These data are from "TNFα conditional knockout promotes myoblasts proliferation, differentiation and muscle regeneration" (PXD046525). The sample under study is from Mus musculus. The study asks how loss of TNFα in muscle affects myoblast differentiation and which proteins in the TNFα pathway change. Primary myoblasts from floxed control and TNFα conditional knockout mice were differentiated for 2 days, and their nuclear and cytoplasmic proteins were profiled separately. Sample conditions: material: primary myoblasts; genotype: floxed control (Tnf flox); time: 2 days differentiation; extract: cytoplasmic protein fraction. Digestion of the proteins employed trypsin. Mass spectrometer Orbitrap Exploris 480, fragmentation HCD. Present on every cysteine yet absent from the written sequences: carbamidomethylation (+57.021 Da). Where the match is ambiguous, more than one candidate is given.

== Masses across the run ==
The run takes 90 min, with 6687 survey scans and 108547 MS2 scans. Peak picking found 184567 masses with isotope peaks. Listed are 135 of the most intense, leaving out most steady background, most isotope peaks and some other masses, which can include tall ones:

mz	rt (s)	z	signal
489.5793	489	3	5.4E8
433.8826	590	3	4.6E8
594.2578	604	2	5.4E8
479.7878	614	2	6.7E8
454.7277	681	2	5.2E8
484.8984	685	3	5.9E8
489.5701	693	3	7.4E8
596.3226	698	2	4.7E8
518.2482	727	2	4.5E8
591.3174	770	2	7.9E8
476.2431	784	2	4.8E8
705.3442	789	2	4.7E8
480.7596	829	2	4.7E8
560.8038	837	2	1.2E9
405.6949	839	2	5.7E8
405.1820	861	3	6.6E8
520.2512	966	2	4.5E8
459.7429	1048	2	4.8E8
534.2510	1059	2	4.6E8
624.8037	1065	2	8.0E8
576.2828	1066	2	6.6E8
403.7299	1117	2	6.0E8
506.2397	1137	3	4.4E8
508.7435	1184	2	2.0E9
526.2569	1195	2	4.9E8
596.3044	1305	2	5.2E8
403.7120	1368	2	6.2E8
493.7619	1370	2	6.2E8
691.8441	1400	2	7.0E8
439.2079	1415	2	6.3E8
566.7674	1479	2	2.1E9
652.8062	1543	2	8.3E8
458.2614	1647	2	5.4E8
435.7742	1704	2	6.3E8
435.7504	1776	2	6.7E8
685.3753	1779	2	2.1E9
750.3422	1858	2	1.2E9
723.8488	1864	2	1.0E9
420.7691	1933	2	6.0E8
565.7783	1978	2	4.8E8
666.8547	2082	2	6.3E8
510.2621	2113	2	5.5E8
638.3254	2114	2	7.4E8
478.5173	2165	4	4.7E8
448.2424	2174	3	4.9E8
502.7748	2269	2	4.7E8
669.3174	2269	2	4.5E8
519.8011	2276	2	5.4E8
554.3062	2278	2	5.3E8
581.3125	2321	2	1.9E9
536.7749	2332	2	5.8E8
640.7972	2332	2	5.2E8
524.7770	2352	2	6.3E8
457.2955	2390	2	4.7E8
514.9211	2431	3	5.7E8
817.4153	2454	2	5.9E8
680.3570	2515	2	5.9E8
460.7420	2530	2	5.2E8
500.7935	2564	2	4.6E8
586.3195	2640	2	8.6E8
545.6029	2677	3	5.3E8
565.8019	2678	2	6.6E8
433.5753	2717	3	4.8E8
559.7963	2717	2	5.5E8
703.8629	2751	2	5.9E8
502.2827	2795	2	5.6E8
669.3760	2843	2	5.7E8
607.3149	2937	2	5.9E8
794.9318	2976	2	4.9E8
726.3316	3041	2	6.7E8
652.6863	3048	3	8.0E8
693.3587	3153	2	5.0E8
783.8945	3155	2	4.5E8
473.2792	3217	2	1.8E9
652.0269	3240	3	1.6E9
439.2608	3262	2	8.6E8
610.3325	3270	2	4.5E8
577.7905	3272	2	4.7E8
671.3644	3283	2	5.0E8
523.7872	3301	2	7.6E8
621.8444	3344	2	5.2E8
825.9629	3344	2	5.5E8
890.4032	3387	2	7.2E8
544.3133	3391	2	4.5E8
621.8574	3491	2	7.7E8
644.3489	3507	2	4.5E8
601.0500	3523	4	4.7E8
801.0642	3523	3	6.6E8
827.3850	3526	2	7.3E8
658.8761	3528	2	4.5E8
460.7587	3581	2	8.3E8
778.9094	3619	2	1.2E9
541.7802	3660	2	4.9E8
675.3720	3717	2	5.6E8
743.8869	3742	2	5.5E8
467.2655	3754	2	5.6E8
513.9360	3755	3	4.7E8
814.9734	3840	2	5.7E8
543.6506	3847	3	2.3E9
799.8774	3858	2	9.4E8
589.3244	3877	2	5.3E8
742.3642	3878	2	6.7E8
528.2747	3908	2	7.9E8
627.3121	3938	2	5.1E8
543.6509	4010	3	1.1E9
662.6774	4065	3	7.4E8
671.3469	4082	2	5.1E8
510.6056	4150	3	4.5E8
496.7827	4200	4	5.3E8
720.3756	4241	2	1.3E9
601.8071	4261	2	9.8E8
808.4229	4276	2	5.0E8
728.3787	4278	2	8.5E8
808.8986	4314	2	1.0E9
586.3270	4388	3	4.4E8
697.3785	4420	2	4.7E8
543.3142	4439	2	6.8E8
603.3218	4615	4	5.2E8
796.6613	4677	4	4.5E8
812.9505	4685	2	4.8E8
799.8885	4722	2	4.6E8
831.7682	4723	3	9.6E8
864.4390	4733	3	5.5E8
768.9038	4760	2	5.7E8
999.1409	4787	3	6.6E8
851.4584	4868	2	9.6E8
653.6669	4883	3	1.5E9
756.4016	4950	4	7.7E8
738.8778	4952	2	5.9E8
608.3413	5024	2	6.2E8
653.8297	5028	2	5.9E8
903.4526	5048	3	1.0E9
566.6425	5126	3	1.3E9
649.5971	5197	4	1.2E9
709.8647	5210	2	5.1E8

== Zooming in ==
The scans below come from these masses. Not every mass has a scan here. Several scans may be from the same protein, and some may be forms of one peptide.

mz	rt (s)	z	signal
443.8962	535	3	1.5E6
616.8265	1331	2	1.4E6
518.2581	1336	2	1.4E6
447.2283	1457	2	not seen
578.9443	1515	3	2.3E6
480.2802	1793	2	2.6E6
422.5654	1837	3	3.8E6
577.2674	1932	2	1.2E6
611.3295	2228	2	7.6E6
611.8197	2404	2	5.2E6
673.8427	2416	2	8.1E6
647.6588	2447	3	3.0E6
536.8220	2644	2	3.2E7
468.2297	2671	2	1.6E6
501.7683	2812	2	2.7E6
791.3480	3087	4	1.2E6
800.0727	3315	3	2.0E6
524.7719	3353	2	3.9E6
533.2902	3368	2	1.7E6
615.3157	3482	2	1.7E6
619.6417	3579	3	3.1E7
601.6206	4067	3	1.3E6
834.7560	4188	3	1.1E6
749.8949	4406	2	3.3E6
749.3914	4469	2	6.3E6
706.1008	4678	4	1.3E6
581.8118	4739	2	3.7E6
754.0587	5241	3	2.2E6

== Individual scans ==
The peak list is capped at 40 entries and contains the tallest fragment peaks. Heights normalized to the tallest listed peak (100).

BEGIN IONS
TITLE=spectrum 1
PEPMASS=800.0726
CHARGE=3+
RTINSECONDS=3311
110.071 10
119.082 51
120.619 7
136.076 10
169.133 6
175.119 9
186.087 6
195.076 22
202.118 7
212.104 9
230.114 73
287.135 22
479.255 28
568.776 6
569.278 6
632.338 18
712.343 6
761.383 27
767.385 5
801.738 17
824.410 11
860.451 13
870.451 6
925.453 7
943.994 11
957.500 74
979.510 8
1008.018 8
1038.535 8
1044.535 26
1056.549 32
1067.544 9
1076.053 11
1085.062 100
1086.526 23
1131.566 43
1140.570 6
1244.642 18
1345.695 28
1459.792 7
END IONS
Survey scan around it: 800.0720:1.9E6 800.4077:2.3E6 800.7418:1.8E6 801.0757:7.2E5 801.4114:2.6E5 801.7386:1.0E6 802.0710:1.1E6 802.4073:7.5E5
Call: TQGPGAFGSHLTLSSPVETEQVR
Confidence: 99%
Fragment ions: 110.071 H immonium, 175.119 y1, 186.087 internal-QG, 202.118 a2, 212.104 b2-H2O, 230.114 b2, 287.135 b3, 479.255 y8^2, 568.776 b12-H2O^2, 569.278 b12-NH3^2, 632.338 y5, 712.343 b15-H2O^2, 761.383 y6, 860.451 y7, 870.451 y16^2, 925.453 b19-H2O^2, 943.994 y17^2, 957.500 y8, 979.510 y18^2, 1008.018 y19^2, 1044.535 y9, 1056.549 y20^2, 1076.053 y21-H2O^2, 1085.062 y21^2, 1131.566 y10, 1140.570 y22-NH3^2, 1244.642 y11, 1345.695 y12

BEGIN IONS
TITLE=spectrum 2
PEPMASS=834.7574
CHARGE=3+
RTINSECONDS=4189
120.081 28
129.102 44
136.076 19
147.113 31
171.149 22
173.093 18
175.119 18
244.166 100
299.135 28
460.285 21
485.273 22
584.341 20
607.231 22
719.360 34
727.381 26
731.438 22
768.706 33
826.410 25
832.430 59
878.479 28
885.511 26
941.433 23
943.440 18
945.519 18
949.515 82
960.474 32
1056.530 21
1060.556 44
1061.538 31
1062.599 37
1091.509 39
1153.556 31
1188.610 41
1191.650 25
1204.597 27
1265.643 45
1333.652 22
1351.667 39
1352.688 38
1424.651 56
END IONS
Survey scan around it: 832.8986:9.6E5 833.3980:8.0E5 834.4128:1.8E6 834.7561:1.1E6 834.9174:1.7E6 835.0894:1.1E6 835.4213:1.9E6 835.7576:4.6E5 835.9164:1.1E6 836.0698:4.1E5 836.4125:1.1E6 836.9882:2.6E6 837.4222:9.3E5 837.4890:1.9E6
Call: TAAQIVSEQQLELMQDQEALEK
Confidence: 90%
Fragment ions: 129.102 y1-H2O, 147.113 y1, 173.093 b2, 460.285 y4, 485.273 b5, 584.341 b6, 943.440 y8-NH3, 960.474 y8, 1056.530 b10, 1091.509 y9, 1204.597 y10, 1333.652 y11

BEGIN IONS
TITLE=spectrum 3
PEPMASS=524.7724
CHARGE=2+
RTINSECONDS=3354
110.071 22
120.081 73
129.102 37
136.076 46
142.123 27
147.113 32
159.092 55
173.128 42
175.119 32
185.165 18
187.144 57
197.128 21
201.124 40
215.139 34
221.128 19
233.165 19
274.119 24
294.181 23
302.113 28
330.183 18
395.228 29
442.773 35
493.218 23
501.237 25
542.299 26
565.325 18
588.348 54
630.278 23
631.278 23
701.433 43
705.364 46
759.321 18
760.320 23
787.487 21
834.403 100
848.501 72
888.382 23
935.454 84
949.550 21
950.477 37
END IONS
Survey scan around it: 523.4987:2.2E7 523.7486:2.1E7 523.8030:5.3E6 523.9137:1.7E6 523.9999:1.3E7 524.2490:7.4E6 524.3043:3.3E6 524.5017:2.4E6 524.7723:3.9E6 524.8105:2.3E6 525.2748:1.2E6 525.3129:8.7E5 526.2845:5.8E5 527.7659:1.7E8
Call: LTEYFTFK
Confidence: 99%
Fragment ions: 120.081 F immonium, 129.102 y1-H2O, 136.076 Y immonium, 147.113 y1, 187.144 a2, 197.128 b2-H2O, 215.139 b2, 294.181 y2, 395.228 y3, 542.299 y4, 705.364 y5, 834.403 y6, 935.454 y7

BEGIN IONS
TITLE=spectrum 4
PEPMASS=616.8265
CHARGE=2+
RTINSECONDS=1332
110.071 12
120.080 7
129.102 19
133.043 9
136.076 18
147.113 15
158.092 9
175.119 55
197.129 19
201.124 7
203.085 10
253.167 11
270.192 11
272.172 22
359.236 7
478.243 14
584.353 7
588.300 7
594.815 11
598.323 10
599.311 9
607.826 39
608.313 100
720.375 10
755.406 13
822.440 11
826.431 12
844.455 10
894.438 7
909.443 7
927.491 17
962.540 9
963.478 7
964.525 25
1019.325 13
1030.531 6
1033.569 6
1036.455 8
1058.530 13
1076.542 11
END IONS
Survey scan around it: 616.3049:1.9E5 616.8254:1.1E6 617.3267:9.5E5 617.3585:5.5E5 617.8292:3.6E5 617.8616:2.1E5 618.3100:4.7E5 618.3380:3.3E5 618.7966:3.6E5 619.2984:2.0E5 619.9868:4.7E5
Call: RLNEIEATMR
Confidence: 99%
Fragment ions: 158.092 y1-NH3, 175.119 y1, 253.167 b2-NH3, 270.192 b2, 478.243 y4, 608.313 precursor-NH3^2, 720.375 y6, 755.406 b6, 927.491 b8, 1030.531 a9, 1058.530 b9, 1076.542 y9

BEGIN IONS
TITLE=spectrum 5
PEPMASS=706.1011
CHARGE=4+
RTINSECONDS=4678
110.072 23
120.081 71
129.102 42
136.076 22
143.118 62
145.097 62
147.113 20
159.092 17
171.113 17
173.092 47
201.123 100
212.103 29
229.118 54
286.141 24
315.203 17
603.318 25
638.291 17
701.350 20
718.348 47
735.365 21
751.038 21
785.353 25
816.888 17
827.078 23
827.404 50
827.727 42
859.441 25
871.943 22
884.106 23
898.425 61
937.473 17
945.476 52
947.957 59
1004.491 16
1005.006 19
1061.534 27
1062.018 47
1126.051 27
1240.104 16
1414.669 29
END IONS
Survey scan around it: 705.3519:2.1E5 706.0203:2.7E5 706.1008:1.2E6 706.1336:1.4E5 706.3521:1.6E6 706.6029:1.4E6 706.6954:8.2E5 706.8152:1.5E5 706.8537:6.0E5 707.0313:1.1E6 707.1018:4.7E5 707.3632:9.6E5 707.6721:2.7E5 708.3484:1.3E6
Call: ATGIDLENIVYYKDETHYFVMTAK
Confidence: 90%
Fragment ions: 110.072 H immonium, 120.081 F immonium, 129.102 y1-H2O, 136.076 Y immonium, 143.118 internal-GI-CO, 145.097 a2, 147.113 y1, 171.113 internal-GI, 173.092 b2, 201.123 y2-NH3, 212.103 b3-H2O, 229.118 internal-ID, 286.141 internal-GID, 735.365 y12^2, 751.038 y18^3, 816.888 y13^2, 827.078 y20^3, 859.441 y7, 898.425 y14^2, 947.957 y15^2, 1004.491 y16^2, 1061.534 y17^2, 1126.051 y18^2, 1240.104 y20^2

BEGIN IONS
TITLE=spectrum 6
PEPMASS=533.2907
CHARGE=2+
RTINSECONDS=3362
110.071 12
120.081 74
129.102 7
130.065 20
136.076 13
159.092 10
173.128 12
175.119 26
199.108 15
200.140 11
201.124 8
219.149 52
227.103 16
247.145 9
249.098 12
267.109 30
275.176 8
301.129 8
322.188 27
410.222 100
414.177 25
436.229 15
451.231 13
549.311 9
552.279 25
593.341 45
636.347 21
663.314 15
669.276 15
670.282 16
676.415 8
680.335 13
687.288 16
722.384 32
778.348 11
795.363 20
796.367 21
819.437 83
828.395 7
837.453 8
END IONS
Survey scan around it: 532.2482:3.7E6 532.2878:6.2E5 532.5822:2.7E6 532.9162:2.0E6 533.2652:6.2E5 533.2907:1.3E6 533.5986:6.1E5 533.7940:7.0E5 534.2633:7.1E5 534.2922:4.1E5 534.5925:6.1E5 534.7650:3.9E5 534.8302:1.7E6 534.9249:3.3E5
Call: FVPEGFTIR
Confidence: 98%
Fragment ions: 120.081 F immonium, 175.119 y1, 199.108 internal-PE-CO, 219.149 a2, 227.103 internal-PE, 247.145 b2, 410.222 y7^2, 593.341 y5, 722.384 y6, 819.437 y7
Probably co-isolated: EHFWSIDQTEFR, 3+, precursor 532.25. Ions: 267.109 b2, 322.188 y2, 414.177 b3, 451.231 y3, 552.279 y4, 680.335 y5, 687.288 b5, 795.363 y6

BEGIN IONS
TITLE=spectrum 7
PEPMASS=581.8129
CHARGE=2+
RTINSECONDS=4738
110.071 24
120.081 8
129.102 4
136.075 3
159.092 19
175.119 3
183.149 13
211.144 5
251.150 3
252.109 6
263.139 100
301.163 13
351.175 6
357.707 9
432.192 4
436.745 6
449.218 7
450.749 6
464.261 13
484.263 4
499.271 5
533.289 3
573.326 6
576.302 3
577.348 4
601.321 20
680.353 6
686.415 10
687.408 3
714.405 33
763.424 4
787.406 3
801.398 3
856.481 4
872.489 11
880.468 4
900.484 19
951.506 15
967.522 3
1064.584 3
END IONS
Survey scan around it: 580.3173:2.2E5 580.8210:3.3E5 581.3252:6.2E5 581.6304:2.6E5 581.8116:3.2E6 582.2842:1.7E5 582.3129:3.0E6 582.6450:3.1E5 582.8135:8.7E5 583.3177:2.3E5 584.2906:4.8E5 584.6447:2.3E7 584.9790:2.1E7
Call: HNVLHLWPF
Confidence: 99%
Fragment ions: 110.071 H immonium, 120.081 F immonium, 159.092 W immonium, 251.150 internal-LH, 252.109 b2, 263.139 y2, 301.163 b5^2, 351.175 b3, 357.707 b6^2, 449.218 y3, 450.749 b7^2, 464.261 b4, 499.271 b8^2, 573.326 a5, 601.321 b5, 714.405 b6, 872.489 a7, 900.484 b7

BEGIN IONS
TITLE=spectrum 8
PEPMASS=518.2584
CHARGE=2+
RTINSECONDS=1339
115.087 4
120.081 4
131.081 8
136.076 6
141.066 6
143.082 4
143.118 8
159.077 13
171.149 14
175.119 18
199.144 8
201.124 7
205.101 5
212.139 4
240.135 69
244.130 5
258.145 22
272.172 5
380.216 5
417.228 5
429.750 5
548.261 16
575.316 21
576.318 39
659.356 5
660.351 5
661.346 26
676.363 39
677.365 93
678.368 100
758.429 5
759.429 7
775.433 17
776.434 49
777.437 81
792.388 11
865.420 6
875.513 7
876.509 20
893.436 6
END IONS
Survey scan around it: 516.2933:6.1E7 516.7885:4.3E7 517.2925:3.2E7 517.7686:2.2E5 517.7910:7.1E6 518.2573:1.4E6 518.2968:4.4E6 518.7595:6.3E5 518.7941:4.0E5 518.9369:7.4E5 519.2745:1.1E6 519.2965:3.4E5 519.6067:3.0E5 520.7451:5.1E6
Call: AATMLMQNR
Confidence: 90%
Fragment ions: 115.087 a2, 143.082 b2, 175.119 y1, 244.130 b3, 548.261 y4, 661.346 y5, 792.388 y6, 893.436 y7
Probably co-isolated: GTVVTGTLER, 2+, precursor 516.79. Ions: 159.077 b2, 258.145 b3, 575.316 y5, 676.363 y6, 775.433 y7

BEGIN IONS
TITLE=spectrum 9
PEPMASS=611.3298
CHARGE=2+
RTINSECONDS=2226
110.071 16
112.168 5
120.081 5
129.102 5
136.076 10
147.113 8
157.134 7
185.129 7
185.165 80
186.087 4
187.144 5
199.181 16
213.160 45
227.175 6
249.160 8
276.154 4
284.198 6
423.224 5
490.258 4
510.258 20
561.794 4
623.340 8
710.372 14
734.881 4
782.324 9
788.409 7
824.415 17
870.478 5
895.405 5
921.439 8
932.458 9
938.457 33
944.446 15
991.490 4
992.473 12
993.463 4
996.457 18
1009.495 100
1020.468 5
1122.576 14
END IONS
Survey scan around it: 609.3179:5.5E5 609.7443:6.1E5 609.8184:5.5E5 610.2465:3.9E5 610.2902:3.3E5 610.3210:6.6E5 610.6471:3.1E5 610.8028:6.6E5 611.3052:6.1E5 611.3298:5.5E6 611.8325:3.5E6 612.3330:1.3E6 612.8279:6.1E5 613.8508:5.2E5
Call: VLANNSLSFEK
Confidence: 99%
Fragment ions: 120.081 F immonium, 129.102 y1-H2O, 147.113 y1, 157.134 internal-LA-CO, 185.129 internal-LA, 185.165 a2, 186.087 internal-AN, 213.160 b2, 276.154 y2, 284.198 b3, 423.224 y3, 510.258 y4, 561.794 y10^2, 623.340 y5, 710.372 y6, 824.415 y7, 921.439 y8-NH3, 938.457 y8, 991.490 y9-H2O, 992.473 y9-NH3, 1009.495 y9, 1122.576 y10

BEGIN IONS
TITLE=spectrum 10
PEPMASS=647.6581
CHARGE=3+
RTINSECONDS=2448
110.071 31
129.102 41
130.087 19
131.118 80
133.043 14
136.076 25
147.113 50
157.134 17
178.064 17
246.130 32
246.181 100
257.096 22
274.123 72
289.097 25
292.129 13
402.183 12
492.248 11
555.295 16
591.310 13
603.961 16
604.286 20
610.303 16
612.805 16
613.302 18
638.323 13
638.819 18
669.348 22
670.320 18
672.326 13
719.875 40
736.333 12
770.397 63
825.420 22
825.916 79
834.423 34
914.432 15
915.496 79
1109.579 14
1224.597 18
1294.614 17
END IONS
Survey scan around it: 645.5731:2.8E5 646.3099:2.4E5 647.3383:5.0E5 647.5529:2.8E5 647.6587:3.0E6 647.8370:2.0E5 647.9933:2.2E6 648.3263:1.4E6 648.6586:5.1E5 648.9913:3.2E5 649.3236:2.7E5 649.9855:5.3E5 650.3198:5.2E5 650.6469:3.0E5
Call: LCQTTIDGHPQVVMDVK
Confidence: 99%
Fragment ions: 110.071 H immonium, 129.102 y1-H2O, 130.087 y1-NH3, 133.043 C(cam) immonium, 147.113 y1, 246.130 a2, 246.181 y2, 274.123 b2, 289.097 internal-CQ, 402.183 b3, 492.248 y4, 555.295 y10^2, 591.310 y5, 612.805 y11^2, 613.302 y11^2 13C, 669.348 y12^2, 670.320 internal-PQVVMD, 719.875 y13^2, 770.397 y14^2, 825.420 y15-H2O^2, 825.916 y15-NH3^2, 834.423 y15^2, 914.432 y16^2, 915.496 y8, 1109.579 y10, 1224.597 y11

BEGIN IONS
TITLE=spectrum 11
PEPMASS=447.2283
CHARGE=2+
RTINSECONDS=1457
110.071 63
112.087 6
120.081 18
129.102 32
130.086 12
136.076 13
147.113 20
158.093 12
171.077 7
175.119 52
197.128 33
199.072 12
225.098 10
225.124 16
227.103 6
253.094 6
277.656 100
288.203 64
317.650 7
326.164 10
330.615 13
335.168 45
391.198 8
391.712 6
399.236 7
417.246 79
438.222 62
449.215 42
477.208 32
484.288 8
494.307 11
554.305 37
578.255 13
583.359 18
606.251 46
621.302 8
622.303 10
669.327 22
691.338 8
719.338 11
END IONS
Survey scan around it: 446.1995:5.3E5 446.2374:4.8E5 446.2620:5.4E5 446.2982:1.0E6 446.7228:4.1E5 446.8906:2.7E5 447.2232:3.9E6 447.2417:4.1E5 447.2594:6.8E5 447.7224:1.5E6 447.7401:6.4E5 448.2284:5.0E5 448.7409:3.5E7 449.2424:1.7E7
Call: (pyro)-QLDHELR
Confidence: 99%
Fragment ions: 110.071 H immonium, 112.087 R-NH3 immonium, 158.093 y1-NH3, 175.119 y1, 197.128 a2, 225.098 internal-DH-CO, 225.124 b2, 253.094 internal-DH, 277.656 y4^2, 288.203 y2, 326.164 y5-H2O^2, 335.168 y5^2, 391.712 y6^2, 399.236 y3-H2O, 417.246 y3, 438.222 precursor-H2O^2, 449.215 a4, 477.208 b4, 554.305 y4, 578.255 a5, 606.251 b5, 669.327 y5, 691.338 a6, 719.338 b6

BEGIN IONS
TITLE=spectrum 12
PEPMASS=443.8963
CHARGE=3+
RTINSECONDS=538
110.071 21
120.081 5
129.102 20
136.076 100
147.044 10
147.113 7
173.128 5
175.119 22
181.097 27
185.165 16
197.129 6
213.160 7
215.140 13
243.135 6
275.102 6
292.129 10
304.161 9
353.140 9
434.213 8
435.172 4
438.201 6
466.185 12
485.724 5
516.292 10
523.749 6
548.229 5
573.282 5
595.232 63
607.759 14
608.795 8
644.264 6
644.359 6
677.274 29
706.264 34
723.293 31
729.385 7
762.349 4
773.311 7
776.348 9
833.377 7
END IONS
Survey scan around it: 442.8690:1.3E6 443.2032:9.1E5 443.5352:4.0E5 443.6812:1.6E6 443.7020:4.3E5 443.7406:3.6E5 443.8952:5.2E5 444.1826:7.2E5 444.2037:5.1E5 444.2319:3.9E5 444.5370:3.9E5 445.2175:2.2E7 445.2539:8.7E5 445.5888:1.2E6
Call: IAVDQEGKDQAR
Confidence: 90%
Fragment ions: 175.119 y1, 523.749 y9^2, 573.282 y10^2, 608.795 y11^2

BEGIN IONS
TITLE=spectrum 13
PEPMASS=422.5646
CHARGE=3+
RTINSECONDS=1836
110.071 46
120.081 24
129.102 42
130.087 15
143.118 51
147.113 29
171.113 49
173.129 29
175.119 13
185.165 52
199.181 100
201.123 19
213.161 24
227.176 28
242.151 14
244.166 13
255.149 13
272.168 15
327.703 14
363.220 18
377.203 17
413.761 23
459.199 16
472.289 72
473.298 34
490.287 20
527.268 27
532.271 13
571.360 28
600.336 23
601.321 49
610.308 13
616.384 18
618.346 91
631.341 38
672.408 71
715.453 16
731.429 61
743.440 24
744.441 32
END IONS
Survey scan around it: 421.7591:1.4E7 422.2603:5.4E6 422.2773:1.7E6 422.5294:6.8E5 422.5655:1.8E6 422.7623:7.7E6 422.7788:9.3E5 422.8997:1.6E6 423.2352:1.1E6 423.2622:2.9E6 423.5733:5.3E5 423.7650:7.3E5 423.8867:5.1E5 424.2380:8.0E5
Call: LVGLAMAHGSPGR
Confidence: 90%
Fragment ions: 110.071 H immonium, 175.119 y1, 185.165 a2, 213.161 b2, 527.268 y11^2, 610.308 y6

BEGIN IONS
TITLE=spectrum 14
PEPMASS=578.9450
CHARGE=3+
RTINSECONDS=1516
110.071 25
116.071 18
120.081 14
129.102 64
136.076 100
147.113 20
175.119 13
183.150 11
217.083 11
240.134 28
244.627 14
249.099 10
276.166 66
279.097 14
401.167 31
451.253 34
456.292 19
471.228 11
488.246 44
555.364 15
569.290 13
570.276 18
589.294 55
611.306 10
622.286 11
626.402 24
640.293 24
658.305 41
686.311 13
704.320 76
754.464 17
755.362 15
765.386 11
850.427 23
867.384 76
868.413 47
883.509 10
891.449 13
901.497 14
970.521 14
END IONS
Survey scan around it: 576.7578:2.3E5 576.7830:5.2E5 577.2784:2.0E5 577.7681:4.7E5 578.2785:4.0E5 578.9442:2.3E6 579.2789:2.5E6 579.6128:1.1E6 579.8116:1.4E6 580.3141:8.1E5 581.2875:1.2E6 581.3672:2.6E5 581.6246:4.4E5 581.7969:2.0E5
Call: EKPSTDPLYDTPDTR
Confidence: 99%
Fragment ions: 136.076 Y immonium, 175.119 y1, 217.083 internal-TD, 240.134 b2-H2O, 244.627 y4^2, 276.166 y2, 279.097 internal-YD, 401.167 internal-PSTD, 488.246 y4, 589.294 y5, 611.306 internal-PSTDPL, 640.293 b6-H2O, 658.305 b6, 686.311 y6-H2O, 704.320 y6, 755.362 b7, 850.427 b8-H2O, 867.384 y7

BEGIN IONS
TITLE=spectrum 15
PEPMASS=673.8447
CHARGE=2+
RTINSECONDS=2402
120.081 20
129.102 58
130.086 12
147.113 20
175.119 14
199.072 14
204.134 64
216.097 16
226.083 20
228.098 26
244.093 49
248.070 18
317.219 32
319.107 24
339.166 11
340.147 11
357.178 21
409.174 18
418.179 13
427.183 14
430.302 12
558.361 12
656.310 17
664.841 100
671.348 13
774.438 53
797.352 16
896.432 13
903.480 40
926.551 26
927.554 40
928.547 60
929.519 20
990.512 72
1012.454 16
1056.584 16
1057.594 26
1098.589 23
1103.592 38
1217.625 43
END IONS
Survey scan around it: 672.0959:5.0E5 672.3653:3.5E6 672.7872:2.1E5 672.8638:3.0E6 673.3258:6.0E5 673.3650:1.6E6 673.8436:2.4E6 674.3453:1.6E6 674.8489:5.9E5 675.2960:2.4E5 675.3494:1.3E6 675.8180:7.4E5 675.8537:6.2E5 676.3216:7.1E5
Call: QDLSETDQLLGK
Confidence: 99%
Fragment ions: 129.102 y1-H2O, 130.086 y1-NH3, 147.113 y1, 204.134 y2, 216.097 a2, 226.083 b2-H2O, 244.093 b2, 317.219 y3, 339.166 b3-H2O, 340.147 b3-NH3, 357.178 b3, 427.183 b4-NH3, 430.302 y4, 558.361 y5, 664.841 precursor-H2O^2, 774.438 y7, 903.480 y8, 990.512 y9, 1012.454 b9-H2O, 1103.592 y10

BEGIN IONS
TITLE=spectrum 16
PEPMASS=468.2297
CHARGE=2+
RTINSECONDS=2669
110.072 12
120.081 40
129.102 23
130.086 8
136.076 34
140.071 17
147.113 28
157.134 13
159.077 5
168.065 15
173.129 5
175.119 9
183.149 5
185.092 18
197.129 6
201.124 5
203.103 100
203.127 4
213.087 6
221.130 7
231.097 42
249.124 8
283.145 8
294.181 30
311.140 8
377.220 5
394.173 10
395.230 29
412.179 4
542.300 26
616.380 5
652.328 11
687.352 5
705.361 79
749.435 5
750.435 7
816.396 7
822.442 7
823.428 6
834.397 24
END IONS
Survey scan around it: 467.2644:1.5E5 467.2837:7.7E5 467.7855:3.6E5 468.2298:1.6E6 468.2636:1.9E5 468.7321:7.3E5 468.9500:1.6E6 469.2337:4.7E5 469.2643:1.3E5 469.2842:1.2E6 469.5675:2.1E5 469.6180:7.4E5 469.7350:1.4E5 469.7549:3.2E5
Compared with scan 3, the neutral mass is about 113.09 Da lighter. Recurring here: scan 3's y1, y2, y3, y4, y5 and y6.
Call: TEYFTFK
Confidence: 99%
Fragment ions: 120.081 F immonium, 129.102 y1-H2O, 130.086 y1-NH3, 136.076 Y immonium, 147.113 y1, 203.103 a2, 213.087 b2-H2O, 221.130 internal-FT-CO, 231.097 b2, 249.124 internal-FT, 283.145 internal-YF-CO, 294.181 y2, 311.140 internal-YF, 377.220 y3-H2O, 395.230 y3, 542.300 y4, 687.352 y5-H2O, 705.361 y5, 816.396 y6-H2O, 834.397 y6

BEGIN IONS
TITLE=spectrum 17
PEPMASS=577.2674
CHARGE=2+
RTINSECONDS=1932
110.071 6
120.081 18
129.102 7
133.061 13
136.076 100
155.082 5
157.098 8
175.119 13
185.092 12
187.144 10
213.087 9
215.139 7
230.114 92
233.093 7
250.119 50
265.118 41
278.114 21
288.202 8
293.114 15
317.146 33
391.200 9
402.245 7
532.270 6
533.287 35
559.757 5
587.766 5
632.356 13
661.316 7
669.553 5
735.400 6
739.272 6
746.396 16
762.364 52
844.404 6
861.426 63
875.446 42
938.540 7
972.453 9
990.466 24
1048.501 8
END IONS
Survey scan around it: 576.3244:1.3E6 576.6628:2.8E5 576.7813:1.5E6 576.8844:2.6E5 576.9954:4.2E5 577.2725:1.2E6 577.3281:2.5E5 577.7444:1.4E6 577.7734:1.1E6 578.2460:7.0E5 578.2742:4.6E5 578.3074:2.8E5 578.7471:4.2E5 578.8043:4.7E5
Call: YEN(deam)NVMNIR
Confidence: 98%
Fragment ions: 136.076 Y immonium, 175.119 y1, 265.118 a2, 288.202 y2, 293.114 b2, 402.245 y3, 533.287 y4, 632.356 y5, 746.396 y6, 844.404 y7-NH3, 861.426 y7, 972.453 y8-H2O, 990.466 y8

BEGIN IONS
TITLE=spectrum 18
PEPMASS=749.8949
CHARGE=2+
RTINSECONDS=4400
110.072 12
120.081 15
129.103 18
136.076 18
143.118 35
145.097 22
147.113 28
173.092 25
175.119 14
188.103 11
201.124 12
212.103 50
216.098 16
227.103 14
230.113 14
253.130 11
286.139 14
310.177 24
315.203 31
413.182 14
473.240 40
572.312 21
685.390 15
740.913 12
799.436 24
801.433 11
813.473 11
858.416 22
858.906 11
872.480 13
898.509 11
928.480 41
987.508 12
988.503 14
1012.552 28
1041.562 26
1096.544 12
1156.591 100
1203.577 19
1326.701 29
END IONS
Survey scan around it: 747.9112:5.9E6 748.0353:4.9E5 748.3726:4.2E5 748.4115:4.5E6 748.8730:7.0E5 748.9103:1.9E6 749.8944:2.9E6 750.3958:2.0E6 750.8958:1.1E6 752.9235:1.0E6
Call: ATGIDLENIVYYK
Confidence: 99%
Fragment ions: 129.103 y1-H2O, 136.076 Y immonium, 145.097 a2, 147.113 y1, 173.092 b2, 212.103 b3-H2O, 230.113 b3, 286.139 internal-GID, 310.177 y2, 473.240 y3, 572.312 y4, 685.390 y5, 799.436 y6, 928.480 y7, 1041.562 y8, 1156.591 y9, 1326.701 y11

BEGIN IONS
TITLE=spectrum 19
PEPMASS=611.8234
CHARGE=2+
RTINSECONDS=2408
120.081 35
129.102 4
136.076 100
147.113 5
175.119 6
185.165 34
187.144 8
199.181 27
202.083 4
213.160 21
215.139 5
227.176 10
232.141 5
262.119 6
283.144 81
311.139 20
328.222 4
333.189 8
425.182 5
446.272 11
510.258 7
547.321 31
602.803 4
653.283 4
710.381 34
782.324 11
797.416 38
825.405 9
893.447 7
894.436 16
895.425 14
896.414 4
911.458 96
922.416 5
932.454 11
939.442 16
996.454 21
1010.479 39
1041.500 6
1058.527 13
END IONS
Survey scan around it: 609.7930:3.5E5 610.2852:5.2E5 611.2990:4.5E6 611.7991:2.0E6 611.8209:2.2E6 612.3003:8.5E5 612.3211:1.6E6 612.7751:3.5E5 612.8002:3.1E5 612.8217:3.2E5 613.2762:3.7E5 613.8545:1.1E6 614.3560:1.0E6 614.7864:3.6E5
Against scan 9, the neutral mass is about 0.99 Da heavier. Shared peaks include that scan's b2, y1, y4 and y6. Shifted by that mass: scan 9's y7 to 825.405, y8 to 939.442, y9 to 1010.479.
Call: VLANN(deam)SLSFEK
Confidence: 95%
Fragment ions: 120.081 F immonium, 129.102 y1-H2O, 147.113 y1, 185.165 a2, 213.160 b2, 510.258 y4, 710.381 y6, 825.405 y7, 922.416 y8-NH3, 939.442 y8, 1010.479 y9, 1058.527 b10-H2O

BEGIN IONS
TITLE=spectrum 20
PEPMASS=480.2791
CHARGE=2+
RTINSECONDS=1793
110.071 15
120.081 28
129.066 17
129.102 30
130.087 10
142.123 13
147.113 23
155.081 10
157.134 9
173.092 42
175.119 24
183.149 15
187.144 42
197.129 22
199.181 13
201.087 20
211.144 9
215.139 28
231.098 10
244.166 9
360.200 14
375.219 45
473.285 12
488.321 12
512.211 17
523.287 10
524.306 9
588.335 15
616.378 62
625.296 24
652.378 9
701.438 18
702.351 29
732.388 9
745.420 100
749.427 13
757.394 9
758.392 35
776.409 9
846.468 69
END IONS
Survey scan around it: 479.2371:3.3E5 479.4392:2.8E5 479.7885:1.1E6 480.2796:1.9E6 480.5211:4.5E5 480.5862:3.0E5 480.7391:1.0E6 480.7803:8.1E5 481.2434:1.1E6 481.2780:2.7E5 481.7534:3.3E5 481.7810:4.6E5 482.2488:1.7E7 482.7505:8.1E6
Call: ITEGASILR
Confidence: 99%
Fragment ions: 175.119 y1, 187.144 a2, 197.129 b2-H2O, 215.139 b2, 488.321 y4, 616.378 y6, 745.420 y7, 846.468 y8

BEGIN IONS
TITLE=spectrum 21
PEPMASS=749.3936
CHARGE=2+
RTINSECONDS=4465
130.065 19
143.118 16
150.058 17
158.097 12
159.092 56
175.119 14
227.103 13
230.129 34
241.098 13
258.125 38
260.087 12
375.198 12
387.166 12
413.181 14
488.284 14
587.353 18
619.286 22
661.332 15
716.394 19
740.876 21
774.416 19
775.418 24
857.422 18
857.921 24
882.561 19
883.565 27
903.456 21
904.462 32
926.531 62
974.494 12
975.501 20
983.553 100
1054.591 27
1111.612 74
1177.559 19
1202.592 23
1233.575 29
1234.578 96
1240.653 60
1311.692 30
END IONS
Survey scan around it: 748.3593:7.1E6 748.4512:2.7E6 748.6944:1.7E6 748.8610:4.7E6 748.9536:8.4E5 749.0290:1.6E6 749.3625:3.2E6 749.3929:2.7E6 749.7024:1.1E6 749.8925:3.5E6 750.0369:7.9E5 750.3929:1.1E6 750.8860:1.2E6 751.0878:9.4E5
Call: WAEGAGPLEVLAER
Confidence: 99%
Fragment ions: 159.092 W immonium, 175.119 y1, 230.129 a2, 258.125 b2, 375.198 y3, 387.166 b3, 488.284 y4, 587.353 y5, 716.394 y6, 740.876 precursor-NH3^2, 926.531 y8, 983.553 y9, 1054.591 y10, 1111.612 y11, 1240.653 y12, 1311.692 y13

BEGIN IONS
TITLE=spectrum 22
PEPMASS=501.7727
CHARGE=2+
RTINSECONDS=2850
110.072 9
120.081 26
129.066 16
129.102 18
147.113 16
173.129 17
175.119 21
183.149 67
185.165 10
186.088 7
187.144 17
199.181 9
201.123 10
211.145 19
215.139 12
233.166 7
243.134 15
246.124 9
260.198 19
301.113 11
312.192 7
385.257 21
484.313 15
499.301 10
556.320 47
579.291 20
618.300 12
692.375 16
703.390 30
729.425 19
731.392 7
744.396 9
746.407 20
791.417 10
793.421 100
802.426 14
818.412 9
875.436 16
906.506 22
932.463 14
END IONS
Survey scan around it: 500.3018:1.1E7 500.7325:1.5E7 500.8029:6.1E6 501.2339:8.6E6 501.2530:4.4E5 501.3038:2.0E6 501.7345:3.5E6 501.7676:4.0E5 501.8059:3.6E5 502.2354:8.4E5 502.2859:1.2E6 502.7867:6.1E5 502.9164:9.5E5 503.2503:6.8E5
Call: SLALWEQR
Confidence: 90%
Fragment ions: 173.129 a2, 175.119 y1, 201.123 b2, 618.300 y4, 731.392 y5, 802.426 y6

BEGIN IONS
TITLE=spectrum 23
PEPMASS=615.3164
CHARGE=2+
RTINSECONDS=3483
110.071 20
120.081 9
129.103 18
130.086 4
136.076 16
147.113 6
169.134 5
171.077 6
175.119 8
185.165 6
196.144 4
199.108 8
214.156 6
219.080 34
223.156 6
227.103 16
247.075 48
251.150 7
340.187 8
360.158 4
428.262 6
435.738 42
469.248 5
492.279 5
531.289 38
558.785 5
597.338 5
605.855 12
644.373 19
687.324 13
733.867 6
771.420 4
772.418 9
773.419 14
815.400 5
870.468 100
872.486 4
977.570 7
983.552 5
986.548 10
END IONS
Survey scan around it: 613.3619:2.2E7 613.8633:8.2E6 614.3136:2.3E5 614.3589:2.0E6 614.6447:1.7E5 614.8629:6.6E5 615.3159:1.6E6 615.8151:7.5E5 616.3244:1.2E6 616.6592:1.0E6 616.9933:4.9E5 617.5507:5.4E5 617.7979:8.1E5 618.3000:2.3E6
Call: DMLPELPSATR
Confidence: 99%
Fragment ions: 175.119 y1, 199.108 internal-PE-CO, 219.080 a2, 227.103 internal-PE, 247.075 b2, 340.187 internal-LPE, 360.158 b3, 435.738 y8^2, 492.279 y9^2, 531.289 y5, 644.373 y6, 773.419 y7, 870.468 y8, 983.552 y9

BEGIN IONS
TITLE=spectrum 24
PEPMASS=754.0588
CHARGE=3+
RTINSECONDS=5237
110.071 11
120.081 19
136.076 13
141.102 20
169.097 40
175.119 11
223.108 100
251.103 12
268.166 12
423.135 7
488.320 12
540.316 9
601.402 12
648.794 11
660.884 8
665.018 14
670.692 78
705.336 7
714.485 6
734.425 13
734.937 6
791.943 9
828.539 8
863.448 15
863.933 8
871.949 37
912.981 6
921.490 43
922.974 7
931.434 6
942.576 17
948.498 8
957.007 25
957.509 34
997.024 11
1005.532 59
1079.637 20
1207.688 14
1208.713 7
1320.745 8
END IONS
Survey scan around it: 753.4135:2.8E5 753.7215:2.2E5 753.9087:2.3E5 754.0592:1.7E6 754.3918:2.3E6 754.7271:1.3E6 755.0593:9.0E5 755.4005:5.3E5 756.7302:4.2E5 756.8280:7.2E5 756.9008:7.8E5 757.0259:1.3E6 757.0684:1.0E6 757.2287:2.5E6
Call: SYPAVCDFLQHNNLLSILR
Confidence: 99%
Fragment ions: 110.071 H immonium, 120.081 F immonium, 136.076 Y immonium, 141.102 internal-PA-CO, 169.097 internal-PA, 175.119 y1, 223.108 a2, 251.103 b2, 268.166 internal-PAV, 423.135 internal-CDF, 488.320 y4, 540.316 y9^2, 601.402 y5, 660.884 y11^2, 670.692 y17^3, 714.485 y6, 734.425 y12^2, 791.943 y13^2, 828.539 y7, 863.448 y14-NH3^2, 871.949 y14^2, 912.981 y15-NH3^2, 921.490 y15^2, 942.576 y8, 948.498 y16-NH3^2, 957.007 y16^2, 957.509 y16^2 13C, 997.024 y17-NH3^2, 1005.532 y17^2, 1079.637 y9, 1207.688 y10

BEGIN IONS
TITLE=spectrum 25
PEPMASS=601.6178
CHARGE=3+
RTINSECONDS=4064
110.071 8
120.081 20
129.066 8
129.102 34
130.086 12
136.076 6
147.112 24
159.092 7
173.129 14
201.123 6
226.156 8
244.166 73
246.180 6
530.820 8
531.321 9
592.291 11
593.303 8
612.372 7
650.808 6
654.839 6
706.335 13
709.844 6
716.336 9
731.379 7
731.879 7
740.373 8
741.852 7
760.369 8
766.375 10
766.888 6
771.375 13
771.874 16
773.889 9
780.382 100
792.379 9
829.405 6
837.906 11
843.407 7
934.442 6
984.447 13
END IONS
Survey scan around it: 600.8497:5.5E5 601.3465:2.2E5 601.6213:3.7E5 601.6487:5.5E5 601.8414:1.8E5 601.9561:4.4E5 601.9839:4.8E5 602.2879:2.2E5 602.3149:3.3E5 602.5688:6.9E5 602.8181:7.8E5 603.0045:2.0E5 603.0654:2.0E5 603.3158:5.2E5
Call: VAGHIDFEDLNWQMK
Confidence: 90%
Fragment ions: 110.071 H immonium, 120.081 F immonium, 129.102 y1-H2O, 130.086 y1-NH3, 147.112 y1, 159.092 W immonium, 592.291 y4, 593.303 b6, 706.335 y5, 740.373 b7, 934.442 y7, 984.447 b9

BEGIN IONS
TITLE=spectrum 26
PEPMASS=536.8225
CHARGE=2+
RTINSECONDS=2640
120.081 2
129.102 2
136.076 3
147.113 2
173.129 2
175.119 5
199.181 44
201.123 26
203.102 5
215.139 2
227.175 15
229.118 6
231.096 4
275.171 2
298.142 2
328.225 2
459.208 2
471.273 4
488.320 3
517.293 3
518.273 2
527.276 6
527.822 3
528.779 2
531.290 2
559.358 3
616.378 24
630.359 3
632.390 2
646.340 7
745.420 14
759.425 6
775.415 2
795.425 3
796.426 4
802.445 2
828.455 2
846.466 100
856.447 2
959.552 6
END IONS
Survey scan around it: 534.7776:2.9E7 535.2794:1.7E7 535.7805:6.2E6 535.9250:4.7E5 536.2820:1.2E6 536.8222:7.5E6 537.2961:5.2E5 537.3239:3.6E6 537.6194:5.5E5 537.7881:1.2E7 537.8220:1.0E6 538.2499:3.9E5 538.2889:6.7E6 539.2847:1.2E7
Against scan 20, this peptide measures about 113.09 Da heavier. Shared peaks include that scan's y1, y4, y6, y7 and y8. Shifted by that mass: that scan's b2 to 328.225 (b3 here).
Call: IITEGASILR
Confidence: 99%
Fragment ions: 173.129 internal-SI-CO, 175.119 y1, 199.181 a2, 201.123 internal-SI, 203.102 internal-TE-CO, 215.139 internal-IT, 227.175 b2, 231.096 internal-TE, 328.225 b3, 471.273 y9-H2O^2, 488.320 y4, 527.822 precursor-H2O^2, 559.358 y5, 616.378 y6, 745.420 y7, 828.455 y8-H2O, 846.466 y8, 959.552 y9

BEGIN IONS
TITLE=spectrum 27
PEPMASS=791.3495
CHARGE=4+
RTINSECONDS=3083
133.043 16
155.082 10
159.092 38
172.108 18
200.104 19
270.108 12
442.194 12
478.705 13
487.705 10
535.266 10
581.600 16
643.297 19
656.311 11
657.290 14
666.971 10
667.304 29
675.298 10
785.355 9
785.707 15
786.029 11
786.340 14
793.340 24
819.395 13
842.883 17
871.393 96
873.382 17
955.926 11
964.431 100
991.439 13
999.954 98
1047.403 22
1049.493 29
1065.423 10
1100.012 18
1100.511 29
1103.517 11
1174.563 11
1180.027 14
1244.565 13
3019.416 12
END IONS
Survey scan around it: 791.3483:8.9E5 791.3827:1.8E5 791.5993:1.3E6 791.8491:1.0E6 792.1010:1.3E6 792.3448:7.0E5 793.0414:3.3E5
Call: QASATSEECTVAWGVCNHAFHFHCISR
Confidence: 99%
Fragment ions: 133.043 C(cam) immonium, 159.092 W immonium, 172.108 a2, 200.104 b2, 270.108 b3-NH3, 442.194 b5-NH3, 535.266 y4, 643.297 y15^3, 656.311 y10^2, 657.290 b7-H2O, 666.971 y16^3, 675.298 b7, 786.340 b8-H2O, 793.340 y12^2, 819.395 y6, 842.883 y13^2, 871.393 y14^2, 955.926 y15-NH3^2, 964.431 y15^2, 991.439 y16-NH3^2, 999.954 y16^2, 1047.403 b10-H2O, 1049.493 y17^2, 1065.423 b10, 1100.012 y18^2, 1100.511 y18^2 13C, 1103.517 y8, 1174.563 y9, 1180.027 y19^2, 1244.565 y20^2

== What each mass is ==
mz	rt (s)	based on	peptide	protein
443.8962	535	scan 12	IAVDQEGKDQAR	Rin1
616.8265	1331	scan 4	RLNEIEATMR	Mical1
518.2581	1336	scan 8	AATMLMQNR	Rin1
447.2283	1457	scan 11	(pyro)-QLDHELR	Mical1
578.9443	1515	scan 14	EKPSTDPLYDTPDTR	Rin1
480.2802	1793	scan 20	ITEGASILR	Ppp3ca
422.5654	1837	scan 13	LVGLAMAHGSPGR	Rdh13
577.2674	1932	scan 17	YEN(deam)NVMNIR	Ppp3ca (or a close relative)
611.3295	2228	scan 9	VLANNSLSFEK	Srp72
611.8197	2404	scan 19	VLANN(deam)SLSFEK	Srp72
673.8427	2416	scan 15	QDLSETDQLLGK	Mical1
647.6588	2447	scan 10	LCQTTIDGHPQVVMDVK	Gatb
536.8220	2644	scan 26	IITEGASILR	Ppp3ca
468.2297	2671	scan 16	TEYFTFK	Ppp3ca (or a close relative)
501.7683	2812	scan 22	SLALWEQR	Rin1
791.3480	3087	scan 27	QASATSEECTVAWGVCNHAFHFHCISR	Rbx1
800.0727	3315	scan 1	TQGPGAFGSHLTLSSPVETEQVR	Rin1
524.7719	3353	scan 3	LTEYFTFK	Ppp3ca (or a close relative)
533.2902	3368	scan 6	FVPEGFTIR	Mical1
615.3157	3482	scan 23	DMLPELPSATR	Gatb
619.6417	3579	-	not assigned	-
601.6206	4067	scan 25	VAGHIDFEDLNWQMK	Rdh13
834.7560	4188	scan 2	TAAQIVSEQQLELMQDQEALEK	Gatb
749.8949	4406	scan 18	ATGIDLENIVYYK	Mical1 (or a close relative)
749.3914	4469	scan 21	WAEGAGPLEVLAER	Mical1
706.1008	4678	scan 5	ATGIDLENIVYYKDETHYFVMTAK	Mical1
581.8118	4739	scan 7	HNVLHLWPF	Mical1
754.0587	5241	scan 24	SYPAVCDFLQHNNLLSILR	Ppp3ca

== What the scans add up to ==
- Scans 1, 8, 12, 14 and 22: 5 peptides of Ras and Rab interactor 1 (Rin1, Q921Q7). These scans cover residues 27-41, 356-364, 463-485, 598-605 and 733-744 of its 763 residues.
- Scans 2, 10 and 23: 3 peptides of Glutamyl-tRNA(Gln) amidotransferase subunit B, mitochondrial (Gatb, Q99JT1). These scans cover residues 371-381 and 482-520 of its 557 residues.
- Scans 3, 16, 17, 20, 24 and 26: 6 peptides of Protein phosphatase 3 catalytic subunit alpha (Ppp3ca, P63328). These scans cover residues 64-73, 156-163, 261-279 and 324-332 of its 521 residues. 3 of the peptides could also come from a close relative.
- Scans 4, 5, 6, 7, 11, 15, 18 and 21: 8 peptides of [F-actin]-monooxygenase MICAL1 (Mical1, Q8VDP3). These scans cover residues 122-130, 222-230, 276-299, 311-322, 423-436, 921-930 and 993-999 of its 1048 residues. 1 of the peptides could also come from a close relative.
- Scans 13 and 25: 2 peptides of Retinol dehydrogenase 13 (Rdh13, Q8CEE7). These scans cover residues 178-192 and 316-328 of its 334 residues.